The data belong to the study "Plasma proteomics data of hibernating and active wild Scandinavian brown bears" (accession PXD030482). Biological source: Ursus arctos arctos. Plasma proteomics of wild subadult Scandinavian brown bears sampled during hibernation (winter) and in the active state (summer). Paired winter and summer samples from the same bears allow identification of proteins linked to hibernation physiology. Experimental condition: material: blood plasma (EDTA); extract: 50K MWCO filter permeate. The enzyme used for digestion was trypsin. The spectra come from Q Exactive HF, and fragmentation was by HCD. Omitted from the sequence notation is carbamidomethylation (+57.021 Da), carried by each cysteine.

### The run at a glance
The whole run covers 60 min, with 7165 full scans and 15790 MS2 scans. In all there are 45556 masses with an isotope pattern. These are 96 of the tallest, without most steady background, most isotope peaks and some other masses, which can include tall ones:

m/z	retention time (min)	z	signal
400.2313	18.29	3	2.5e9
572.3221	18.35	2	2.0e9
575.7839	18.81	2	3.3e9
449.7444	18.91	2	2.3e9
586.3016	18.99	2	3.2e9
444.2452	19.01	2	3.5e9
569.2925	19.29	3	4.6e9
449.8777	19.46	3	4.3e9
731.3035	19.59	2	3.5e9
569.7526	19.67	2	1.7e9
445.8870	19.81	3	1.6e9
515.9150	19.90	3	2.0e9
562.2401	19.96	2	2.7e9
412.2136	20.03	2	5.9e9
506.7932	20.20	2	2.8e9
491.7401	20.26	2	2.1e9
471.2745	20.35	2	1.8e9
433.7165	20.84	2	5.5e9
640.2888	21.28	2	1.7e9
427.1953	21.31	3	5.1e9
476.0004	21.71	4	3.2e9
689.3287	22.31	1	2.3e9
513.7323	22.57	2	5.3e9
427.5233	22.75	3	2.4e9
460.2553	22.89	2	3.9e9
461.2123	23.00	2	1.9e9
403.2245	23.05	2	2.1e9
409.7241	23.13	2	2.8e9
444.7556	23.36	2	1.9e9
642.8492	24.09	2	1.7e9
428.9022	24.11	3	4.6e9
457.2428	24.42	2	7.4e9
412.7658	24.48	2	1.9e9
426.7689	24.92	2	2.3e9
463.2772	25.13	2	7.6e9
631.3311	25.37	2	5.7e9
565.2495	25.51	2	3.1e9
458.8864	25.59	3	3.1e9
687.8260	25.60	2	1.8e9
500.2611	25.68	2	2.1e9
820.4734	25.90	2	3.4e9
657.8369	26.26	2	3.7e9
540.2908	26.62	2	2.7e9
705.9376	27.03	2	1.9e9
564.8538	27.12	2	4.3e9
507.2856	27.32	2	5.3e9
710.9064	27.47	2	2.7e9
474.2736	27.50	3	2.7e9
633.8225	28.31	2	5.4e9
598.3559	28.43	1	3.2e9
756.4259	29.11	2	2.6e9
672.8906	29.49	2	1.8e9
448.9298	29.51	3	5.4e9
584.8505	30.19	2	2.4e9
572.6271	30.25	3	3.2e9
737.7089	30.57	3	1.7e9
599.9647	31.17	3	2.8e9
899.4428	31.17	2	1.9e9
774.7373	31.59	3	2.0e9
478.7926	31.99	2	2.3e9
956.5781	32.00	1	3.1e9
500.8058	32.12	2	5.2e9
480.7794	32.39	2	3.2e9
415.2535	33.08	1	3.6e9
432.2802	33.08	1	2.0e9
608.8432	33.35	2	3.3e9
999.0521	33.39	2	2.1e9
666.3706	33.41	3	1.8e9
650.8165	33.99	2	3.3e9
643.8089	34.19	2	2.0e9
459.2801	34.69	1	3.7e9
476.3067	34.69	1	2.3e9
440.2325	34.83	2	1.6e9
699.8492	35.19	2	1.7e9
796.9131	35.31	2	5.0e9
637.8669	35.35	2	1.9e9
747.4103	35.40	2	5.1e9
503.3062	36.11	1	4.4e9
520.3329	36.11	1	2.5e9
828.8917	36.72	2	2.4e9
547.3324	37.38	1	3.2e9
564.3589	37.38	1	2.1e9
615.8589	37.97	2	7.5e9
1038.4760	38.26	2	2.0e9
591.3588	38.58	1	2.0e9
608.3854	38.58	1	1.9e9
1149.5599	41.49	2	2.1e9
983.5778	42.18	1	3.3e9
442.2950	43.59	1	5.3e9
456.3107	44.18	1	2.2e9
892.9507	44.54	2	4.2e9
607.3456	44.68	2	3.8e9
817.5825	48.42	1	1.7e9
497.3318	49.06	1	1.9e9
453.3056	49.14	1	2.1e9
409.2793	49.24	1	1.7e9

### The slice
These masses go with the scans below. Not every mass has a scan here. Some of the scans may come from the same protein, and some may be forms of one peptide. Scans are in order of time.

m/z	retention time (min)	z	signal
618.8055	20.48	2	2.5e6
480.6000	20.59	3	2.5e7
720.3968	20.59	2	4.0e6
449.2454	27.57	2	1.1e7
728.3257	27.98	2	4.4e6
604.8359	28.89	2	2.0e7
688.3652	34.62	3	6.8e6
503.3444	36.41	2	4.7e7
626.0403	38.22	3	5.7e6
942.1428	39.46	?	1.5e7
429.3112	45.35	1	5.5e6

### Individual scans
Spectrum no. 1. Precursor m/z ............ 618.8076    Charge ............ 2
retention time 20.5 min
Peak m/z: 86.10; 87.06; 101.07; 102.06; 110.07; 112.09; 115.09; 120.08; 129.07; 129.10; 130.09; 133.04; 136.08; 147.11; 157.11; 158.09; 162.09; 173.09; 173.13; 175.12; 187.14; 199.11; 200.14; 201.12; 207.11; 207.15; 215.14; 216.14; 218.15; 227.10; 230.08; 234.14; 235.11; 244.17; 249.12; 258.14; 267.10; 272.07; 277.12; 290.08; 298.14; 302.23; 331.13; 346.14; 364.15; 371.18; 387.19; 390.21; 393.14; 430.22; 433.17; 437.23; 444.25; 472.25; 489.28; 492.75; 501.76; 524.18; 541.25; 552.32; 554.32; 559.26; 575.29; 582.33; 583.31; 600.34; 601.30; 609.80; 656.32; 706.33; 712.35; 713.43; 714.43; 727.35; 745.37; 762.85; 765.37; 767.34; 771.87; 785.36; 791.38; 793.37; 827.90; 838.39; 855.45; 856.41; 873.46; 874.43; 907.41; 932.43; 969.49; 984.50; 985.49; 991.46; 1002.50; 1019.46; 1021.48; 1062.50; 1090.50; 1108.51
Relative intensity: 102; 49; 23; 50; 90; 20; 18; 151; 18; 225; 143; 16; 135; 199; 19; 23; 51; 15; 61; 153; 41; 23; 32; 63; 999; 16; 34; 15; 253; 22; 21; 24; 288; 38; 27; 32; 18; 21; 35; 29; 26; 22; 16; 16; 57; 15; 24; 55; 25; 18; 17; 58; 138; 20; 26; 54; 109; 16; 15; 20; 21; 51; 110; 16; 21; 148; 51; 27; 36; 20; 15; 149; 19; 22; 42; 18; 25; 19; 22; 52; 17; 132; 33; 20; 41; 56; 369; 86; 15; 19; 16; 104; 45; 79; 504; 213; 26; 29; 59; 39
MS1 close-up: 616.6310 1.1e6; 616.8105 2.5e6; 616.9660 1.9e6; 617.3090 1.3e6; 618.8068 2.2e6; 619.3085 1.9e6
Peak identities: 147.11 = y1 | 218.15 = y2 | 444.25 = y4 | 600.34 = y5 | 713.43 = y6 | 873.46 = y7 | 437.23 = y7++ | 1002.50 = y8 | 501.76 = y8++ | 575.29 = y9++ | 235.11 = b2 | 364.15 = b3 | 524.18 = b4 | 793.37 = b6 | 1019.46 = b8 | 1090.50 = b9 | 129.10 = y1-H2O | 130.09 = y1-NH3 | 200.14 = y2-H2O | 201.12 = y2-NH3 | 582.33 = y5-H2O | 855.45 = y7-H2O | 984.50 = y8-H2O | 492.75 = y8-H2O++ | 346.14 = b3-H2O | 207.11 = a2 | 765.37 = a6 | 991.46 = a8 | 1062.50 = a9 | 609.80 = p-H2O++ | 199.11 = PE-CO internal | 227.10 = PE internal | 249.12 = FE-CO internal | 272.07 = EC-H2O internal | 277.12 = FE internal | 290.08 = EC internal | 298.14 = PEA internal | 430.22 = CLR internal | 559.26 = ECLR internal | 86.10 = imm(L/I) | 102.06 = imm(E) | 112.09 = imm(R-NH3) | 120.08 = imm(F) | 133.04 = imm(C(cam))
Suggested sequence: SFECLRPEAK (99%)

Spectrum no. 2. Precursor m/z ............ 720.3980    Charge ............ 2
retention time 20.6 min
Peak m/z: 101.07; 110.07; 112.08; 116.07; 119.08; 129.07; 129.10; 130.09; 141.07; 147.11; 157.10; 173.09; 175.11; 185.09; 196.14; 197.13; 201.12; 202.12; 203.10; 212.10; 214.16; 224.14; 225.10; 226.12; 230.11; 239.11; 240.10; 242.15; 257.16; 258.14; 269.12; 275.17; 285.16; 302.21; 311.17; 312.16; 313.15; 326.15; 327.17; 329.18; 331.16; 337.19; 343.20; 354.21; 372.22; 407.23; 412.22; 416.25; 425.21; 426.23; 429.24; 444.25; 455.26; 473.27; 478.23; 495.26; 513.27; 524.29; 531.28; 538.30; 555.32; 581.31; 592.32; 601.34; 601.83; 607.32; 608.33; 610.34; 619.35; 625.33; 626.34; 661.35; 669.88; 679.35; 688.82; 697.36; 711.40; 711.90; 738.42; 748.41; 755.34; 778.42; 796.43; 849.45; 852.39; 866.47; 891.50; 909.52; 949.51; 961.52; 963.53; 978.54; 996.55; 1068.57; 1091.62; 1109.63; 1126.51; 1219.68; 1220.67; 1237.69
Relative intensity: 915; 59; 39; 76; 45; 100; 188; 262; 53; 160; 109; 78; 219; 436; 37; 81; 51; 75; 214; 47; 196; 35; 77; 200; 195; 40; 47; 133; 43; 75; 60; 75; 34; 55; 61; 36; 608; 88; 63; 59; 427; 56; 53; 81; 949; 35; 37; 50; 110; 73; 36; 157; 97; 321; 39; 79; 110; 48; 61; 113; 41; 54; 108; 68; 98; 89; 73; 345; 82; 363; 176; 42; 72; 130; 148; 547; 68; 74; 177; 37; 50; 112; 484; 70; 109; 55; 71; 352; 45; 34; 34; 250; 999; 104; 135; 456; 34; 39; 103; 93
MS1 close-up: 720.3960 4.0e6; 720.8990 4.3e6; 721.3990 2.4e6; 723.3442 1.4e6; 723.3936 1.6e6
Peak identities: 147.11 = y1 | 275.17 = y2 | 372.22 = y3 | 473.27 = y4 | 697.36 = y6 | 796.43 = y7 | 909.52 = y8 | 455.26 = y8++ | 996.55 = y9 | 1109.63 = y10 | 555.32 = y10++ | 1237.69 = y11 | 619.35 = y11++ | 669.88 = y12++ | 203.10 = b2 | 331.16 = b3 | 444.25 = b4 | 531.28 = b5 | 1068.57 = b10 | 129.10 = y1-H2O | 130.09 = y1-NH3 | 257.16 = y2-H2O | 258.14 = y2-NH3 | 354.21 = y3-H2O | 592.32 = y5-H2O | 679.35 = y6-H2O | 778.42 = y7-H2O | 891.50 = y8-H2O | 978.54 = y9-H2O | 1091.62 = y10-H2O | 1219.68 = y11-H2O | 1220.67 = y11-NH3 | 185.09 = b2-H2O | 313.15 = b3-H2O | 426.23 = b4-H2O | 513.27 = b5-H2O | 949.51 = b9-H2O | 175.11 = a2 | 416.25 = a4 | 711.40 = p-H2O++ | 201.12 = LS internal | 202.12 = TQ-CO internal | 212.10 = TQ-H2O internal | 214.16 = QL-CO internal | 225.10 = SH internal | 226.12 = PQ internal | 230.11 = TQ internal | 239.11 = HT internal | 242.15 = QL internal | 311.17 = QLS-H2O internal | 326.15 = SHT internal | 327.17 = TPQ internal | 329.18 = QLS internal | 343.20 = TQL internal | 425.21 = VSHT internal | 101.07 = imm(Q) | 110.07 = imm(H) | 711.90 = p-H2O++ isotope
Suggested sequence: TTQLSLVSHTPQK (99%)

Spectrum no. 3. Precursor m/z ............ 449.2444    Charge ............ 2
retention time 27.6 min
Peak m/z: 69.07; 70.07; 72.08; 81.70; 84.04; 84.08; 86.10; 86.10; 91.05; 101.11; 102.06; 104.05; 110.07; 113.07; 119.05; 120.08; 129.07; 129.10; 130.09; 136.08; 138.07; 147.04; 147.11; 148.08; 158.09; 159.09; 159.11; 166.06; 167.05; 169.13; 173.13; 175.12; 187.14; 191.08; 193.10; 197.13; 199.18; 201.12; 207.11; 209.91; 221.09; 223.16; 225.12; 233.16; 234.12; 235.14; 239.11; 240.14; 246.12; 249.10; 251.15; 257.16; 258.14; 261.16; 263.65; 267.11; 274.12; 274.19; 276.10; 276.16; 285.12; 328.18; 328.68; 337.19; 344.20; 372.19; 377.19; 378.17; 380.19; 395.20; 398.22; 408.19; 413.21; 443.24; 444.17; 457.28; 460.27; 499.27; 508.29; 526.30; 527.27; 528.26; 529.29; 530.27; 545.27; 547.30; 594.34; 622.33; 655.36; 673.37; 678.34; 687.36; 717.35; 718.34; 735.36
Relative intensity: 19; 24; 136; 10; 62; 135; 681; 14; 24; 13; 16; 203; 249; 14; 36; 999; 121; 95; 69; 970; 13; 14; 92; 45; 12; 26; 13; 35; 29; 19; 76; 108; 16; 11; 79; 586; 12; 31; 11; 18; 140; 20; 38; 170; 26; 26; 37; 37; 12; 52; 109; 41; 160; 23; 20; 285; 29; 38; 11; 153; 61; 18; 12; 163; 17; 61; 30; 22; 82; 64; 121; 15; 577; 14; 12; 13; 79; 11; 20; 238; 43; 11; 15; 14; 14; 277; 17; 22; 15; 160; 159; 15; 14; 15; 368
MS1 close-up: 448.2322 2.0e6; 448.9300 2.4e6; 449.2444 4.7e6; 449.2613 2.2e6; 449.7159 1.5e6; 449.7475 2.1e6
Peak identities: 147.11 = y1 | 276.16 = y2 | 413.21 = y3 | 526.30 = y4 | 263.65 = y4++ | 673.37 = y5 | 337.19 = y5++ | 225.12 = b2 | 372.19 = b3 | 622.33 = b5 | 129.10 = y1-H2O | 130.09 = y1-NH3 | 258.14 = y2-H2O | 395.20 = y3-H2O | 508.29 = y4-H2O | 655.36 = y5-H2O | 328.18 = y5-H2O++ | 328.68 = y5-NH3++ | 207.11 = b2-H2O | 84.04 = a1 | 197.13 = a2 | 344.20 = a3 | 594.34 = a5 | 223.16 = IH-CO internal | 233.16 = IF-CO internal | 239.11 = HE-CO internal | 249.10 = HE-H2O internal | 251.15 = IH internal | 261.16 = IF internal | 267.11 = HE internal | 380.19 = IHE internal | 398.22 = FIH internal | 84.08 = imm(K-NH3) | 86.10 = imm(L/I) | 101.11 = imm(K) | 102.06 = imm(E) | 110.07 = imm(H) | 120.08 = imm(F)
Suggested sequence: (pyro)-QIFIHEK (99%)

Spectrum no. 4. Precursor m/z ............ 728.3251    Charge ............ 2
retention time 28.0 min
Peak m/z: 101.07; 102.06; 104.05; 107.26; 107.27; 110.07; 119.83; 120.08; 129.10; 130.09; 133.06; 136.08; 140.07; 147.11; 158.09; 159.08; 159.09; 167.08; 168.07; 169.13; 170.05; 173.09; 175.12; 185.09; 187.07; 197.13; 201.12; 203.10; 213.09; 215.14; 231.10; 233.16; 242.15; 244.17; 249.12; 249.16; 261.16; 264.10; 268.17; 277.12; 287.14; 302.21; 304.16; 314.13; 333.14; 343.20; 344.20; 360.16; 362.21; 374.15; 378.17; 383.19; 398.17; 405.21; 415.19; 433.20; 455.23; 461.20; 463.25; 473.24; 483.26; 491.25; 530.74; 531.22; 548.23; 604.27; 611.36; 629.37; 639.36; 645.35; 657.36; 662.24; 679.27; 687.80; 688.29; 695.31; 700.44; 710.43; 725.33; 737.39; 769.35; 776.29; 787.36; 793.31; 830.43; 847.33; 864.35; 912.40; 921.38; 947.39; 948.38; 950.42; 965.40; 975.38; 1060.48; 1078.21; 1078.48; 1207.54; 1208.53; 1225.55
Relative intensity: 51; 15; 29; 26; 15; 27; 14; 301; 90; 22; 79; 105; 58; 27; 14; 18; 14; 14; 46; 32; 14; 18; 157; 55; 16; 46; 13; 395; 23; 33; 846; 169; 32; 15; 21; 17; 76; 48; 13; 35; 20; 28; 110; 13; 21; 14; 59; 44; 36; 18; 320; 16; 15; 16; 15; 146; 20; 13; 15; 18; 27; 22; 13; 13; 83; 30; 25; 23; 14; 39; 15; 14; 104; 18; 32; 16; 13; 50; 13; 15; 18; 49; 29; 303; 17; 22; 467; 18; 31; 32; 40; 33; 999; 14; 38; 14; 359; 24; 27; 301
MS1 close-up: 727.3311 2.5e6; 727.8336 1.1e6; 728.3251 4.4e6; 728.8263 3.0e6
Peak identities: 175.12 = y1 | 304.16 = y2 | 433.20 = y3 | 548.23 = y4 | 679.27 = y5 | 793.31 = y6 | 864.35 = y7 | 965.40 = y8 | 1078.48 = y9 | 1225.55 = y10 | 231.10 = b2 | 378.17 = b3 | 491.25 = b4 | 158.09 = y1-NH3 | 287.14 = y2-NH3 | 415.19 = y3-H2O | 662.24 = y5-NH3 | 776.29 = y6-NH3 | 847.33 = y7-NH3 | 947.39 = y8-H2O | 948.38 = y8-NH3 | 1060.48 = y9-H2O | 530.74 = y9-H2O++ | 1207.54 = y10-H2O | 1208.53 = y10-NH3 | 604.27 = y10-H2O++ | 213.09 = b2-H2O | 360.16 = b3-H2O | 473.24 = b4-H2O | 203.10 = a2 | 463.25 = a4 | 173.09 = TA internal | 197.13 = LT-H2O internal | 215.14 = LT internal | 233.16 = FL-CO internal | 249.12 = EF-CO internal | 261.16 = FL internal | 277.12 = EF internal | 344.20 = FLT-H2O internal | 362.21 = FLT internal | 102.06 = imm(E) | 104.05 = imm(M) | 120.08 = imm(F)
Suggested sequence: TEFLTANMDEER (99%)

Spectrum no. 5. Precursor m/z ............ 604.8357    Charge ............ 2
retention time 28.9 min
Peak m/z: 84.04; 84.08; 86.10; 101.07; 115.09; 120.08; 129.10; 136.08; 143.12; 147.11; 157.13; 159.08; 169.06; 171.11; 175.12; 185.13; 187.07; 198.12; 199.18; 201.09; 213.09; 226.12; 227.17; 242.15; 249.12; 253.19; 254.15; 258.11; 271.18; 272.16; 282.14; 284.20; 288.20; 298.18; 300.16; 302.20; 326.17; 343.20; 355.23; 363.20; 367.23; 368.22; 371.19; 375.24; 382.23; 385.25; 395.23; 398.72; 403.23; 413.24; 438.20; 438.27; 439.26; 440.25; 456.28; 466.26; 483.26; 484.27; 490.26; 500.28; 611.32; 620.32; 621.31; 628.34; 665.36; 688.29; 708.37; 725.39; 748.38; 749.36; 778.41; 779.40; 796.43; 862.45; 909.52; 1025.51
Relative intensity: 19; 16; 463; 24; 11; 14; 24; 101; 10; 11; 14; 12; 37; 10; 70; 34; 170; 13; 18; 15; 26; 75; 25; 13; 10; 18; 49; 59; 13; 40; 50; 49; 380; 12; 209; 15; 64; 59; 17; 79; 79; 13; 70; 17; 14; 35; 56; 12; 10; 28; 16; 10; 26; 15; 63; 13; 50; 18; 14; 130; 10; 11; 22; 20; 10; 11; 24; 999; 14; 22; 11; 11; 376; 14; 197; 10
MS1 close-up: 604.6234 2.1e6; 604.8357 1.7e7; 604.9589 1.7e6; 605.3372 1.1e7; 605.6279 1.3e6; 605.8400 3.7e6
Peak identities: 175.12 = y1 | 288.20 = y2 | 403.23 = y3 | 500.28 = y4 | 628.34 = y5 | 725.39 = y6 | 363.20 = y6++ | 796.43 = y7 | 398.72 = y7++ | 909.52 = y8 | 187.07 = b2 | 300.16 = b3 | 413.24 = b4 | 271.18 = y2-NH3 | 483.26 = y4-NH3 | 611.32 = y5-NH3 | 708.37 = y6-NH3 | 779.40 = y7-NH3 | 169.06 = b2-H2O | 282.14 = b3-H2O | 395.23 = b4-H2O | 466.26 = b5-H2O | 159.08 = a2 | 272.16 = a3 | 385.25 = a4 | 143.12 = GL-CO internal | 157.13 = LA-CO internal | 171.11 = GL internal | 185.13 = LA internal | 198.12 = PQ-CO internal | 199.18 = LL-CO internal | 213.09 = PD internal | 226.12 = PQ internal | 227.17 = LL internal | 284.20 = GLL internal | 326.17 = PDL internal | 355.23 = GLLA internal | 438.20 = PQPD internal | 84.04 = imm(E-H2O) | 86.10 = imm(L/I) | 101.07 = imm(Q)
Suggested sequence: EGLLAPQPDLR (99%)

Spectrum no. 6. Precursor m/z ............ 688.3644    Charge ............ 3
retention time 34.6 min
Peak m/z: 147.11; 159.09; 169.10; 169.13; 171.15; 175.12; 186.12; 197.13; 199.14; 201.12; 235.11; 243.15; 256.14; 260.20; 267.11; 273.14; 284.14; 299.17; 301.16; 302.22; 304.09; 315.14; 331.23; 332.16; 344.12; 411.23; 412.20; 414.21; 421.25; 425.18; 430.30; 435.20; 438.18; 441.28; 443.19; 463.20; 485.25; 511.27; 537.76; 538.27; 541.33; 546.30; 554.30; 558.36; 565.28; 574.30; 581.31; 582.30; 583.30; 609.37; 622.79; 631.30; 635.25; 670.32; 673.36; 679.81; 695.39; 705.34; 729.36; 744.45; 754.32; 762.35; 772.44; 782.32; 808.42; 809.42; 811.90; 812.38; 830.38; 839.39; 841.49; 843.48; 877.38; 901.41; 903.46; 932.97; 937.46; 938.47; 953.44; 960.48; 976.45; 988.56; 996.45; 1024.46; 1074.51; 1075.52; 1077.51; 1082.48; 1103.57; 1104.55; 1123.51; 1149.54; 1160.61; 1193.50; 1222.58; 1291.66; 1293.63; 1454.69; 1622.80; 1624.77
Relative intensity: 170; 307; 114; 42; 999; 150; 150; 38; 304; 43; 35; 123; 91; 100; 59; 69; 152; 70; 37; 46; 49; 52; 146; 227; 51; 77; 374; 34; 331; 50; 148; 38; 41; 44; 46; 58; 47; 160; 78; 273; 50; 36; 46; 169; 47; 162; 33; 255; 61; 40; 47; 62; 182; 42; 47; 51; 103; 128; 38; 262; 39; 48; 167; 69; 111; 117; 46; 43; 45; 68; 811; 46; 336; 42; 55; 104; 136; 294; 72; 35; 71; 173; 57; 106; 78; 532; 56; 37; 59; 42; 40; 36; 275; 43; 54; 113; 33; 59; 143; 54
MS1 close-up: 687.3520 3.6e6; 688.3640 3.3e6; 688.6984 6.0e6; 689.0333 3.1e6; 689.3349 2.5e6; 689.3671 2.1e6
Peak identities: 147.11 = y1 | 260.20 = y2 | 331.23 = y3 | 430.30 = y4 | 558.36 = y5 | 744.45 = y6 | 841.49 = y7 | 421.25 = y7++ | 988.56 = y8 | 1103.57 = y9 | 1160.61 = y10 | 1291.66 = y11 | 1454.69 = y12 | 1622.80 = y14 | 811.90 = y14++ | 932.97 = y17++ | 199.14 = b2 | 441.28 = b5 | 609.37 = b7 | 772.44 = b8 | 960.48 = b10 | 1075.52 = b11 | 538.27 = b11++ | 1222.58 = b12 | 541.33 = y5-NH3 | 171.15 = a2 | 169.10 = PA internal | 186.12 = GK internal | 235.11 = AY internal | 243.15 = GGK internal | 256.14 = PW-CO internal | 284.14 = PW internal | 299.17 = QVA internal | 304.09 = MGD internal | 315.14 = WQ internal | 332.16 = PAY internal | 412.20 = PWQ internal | 485.25 = WQVA internal | 511.27 = PWQV internal | 582.30 = PWQVA internal | 635.25 = PAYMGD internal | 695.39 = PWQVAI internal | 159.09 = imm(W)
Suggested sequence: VVGGKPAYMGDFPWQVAIK (99%)

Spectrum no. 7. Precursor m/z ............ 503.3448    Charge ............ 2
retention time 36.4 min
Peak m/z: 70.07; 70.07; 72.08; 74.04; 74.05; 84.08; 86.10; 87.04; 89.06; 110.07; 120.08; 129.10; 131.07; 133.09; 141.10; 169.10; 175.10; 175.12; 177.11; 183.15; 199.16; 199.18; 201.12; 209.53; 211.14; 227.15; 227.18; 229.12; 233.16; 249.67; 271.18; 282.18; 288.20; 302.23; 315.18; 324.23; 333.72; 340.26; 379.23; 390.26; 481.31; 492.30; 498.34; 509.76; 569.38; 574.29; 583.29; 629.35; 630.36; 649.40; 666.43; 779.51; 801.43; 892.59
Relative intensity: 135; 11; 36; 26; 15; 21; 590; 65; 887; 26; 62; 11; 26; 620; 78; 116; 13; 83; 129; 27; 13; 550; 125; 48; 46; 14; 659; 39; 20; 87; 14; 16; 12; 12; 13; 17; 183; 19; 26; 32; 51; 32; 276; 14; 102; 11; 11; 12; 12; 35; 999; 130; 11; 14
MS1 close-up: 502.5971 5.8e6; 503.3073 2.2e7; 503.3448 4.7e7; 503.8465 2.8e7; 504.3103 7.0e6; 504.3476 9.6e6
Peak identities: 175.12 = y1 | 288.20 = y2 | 498.34 = y4 | 249.67 = y4++ | 569.38 = y5 | 666.43 = y6 | 333.72 = y6++ | 779.51 = y7 | 390.26 = y7++ | 892.59 = y8 | 227.18 = b2 | 340.26 = b3 | 271.18 = y2-NH3 | 481.31 = y4-NH3 | 649.40 = y6-NH3 | 199.18 = a2 | 141.10 = PA-CO internal | 169.10 = PA internal | 183.15 = LP-CO internal | 211.14 = LP internal | 282.18 = LPA internal | 324.23 = LLP internal | 379.23 = LPAP internal | 70.07 = imm(P) | 86.10 = imm(L/I)
Suggested sequence: LLLPAPLLR (99%)

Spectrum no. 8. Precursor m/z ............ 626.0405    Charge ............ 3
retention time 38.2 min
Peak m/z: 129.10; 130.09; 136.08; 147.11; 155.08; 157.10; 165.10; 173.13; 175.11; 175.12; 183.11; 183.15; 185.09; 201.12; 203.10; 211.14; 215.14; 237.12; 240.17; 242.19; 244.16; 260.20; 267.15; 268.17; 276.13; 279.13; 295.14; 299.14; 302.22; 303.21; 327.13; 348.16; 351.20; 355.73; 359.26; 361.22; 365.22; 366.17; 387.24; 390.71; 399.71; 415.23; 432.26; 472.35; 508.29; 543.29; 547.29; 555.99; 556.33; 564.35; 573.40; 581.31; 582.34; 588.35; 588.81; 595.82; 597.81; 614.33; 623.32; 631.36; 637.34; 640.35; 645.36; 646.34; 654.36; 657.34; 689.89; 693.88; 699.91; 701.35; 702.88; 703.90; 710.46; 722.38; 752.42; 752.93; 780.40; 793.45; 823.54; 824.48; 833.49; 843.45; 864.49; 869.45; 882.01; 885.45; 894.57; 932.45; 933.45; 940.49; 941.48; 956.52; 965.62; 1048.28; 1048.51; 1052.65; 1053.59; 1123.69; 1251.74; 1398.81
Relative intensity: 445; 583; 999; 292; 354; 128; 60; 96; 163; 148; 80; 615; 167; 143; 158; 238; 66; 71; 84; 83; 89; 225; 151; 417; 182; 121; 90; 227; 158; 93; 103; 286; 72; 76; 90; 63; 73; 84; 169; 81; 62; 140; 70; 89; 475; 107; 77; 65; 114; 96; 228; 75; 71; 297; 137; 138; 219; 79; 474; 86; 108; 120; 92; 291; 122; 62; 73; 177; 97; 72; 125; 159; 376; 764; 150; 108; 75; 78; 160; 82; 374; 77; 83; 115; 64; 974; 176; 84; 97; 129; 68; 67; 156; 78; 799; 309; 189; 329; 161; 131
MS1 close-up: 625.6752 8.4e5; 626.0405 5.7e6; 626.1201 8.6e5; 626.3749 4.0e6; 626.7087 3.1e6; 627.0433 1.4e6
Peak identities: 147.11 = y1 | 260.20 = y2 | 359.26 = y3 | 472.35 = y4 | 573.40 = y5 | 710.46 = y6 | 355.73 = y6++ | 823.54 = y7 | 894.57 = y8 | 965.62 = y9 | 1052.65 = y10 | 1123.69 = y11 | 1251.74 = y12 | 1398.81 = y13 | 699.91 = y13++ | 833.49 = y16++ | 555.99 = y16+++ | 882.01 = y17++ | 588.35 = y17+++ | 211.14 = b2 | 365.22 = b4 | 1053.59 = b11 | 702.88 = b14++ | 129.10 = y1-H2O | 130.09 = y1-NH3 | 242.19 = y2-H2O | 824.48 = y16-H2O++ | 693.88 = b14-H2O++ | 183.15 = a2 | 268.17 = PGL internal | 415.23 = PGLF internal | 543.29 = PGLFQ internal | 614.33 = PGLFQA internal | 640.35 = PPGLFQ internal
Suggested sequence: LPPGLFQASAALHTLVLK (99%)
Likely interfering peptide: TTYYVDFSVR [z=2] - 175.12 = y1 | 203.10 = b2 | 361.22 = y3 | 366.17 = b3 | 508.29 = y4 | 623.32 = y5 | 722.38 = y6 | 885.45 = y7 | 1048.51 = y8

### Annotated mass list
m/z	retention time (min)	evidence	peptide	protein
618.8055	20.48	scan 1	SFECLRPEAK	CFI
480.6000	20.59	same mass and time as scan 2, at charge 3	TTQLSLVSHTPQK	CFI
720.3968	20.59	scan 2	TTQLSLVSHTPQK	CFI
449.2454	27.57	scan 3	(pyro)-QIFIHEK	CFI
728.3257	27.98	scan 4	TEFLTANMDEER	CFI
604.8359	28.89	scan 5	EGLLAPQPDLR	LRG1
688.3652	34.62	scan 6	VVGGKPAYMGDFPWQVAIK	CFI
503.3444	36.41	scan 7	LLLPAPLLR	LRG1
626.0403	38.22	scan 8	LPPGLFQASAALHTLVLK	LRG1
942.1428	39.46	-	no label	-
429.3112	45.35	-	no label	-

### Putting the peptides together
- Scans 1, 2, 3, 4 and 6: 5 peptides of Complement factor I (CFI, A0A384BZQ7, Ursus maritimus). These scans cover residues 58-70, 134-143, 357-368, 393-411 and 466-472 of its 635 residues.
- Scans 5, 7 and 8: 3 peptides of Leucine rich alpha-2-glycoprotein 1 (LRG1, A0A452RY42, Ursus americanus). These scans cover residues 118-126, 138-155 and 236-246 of its 354 residues.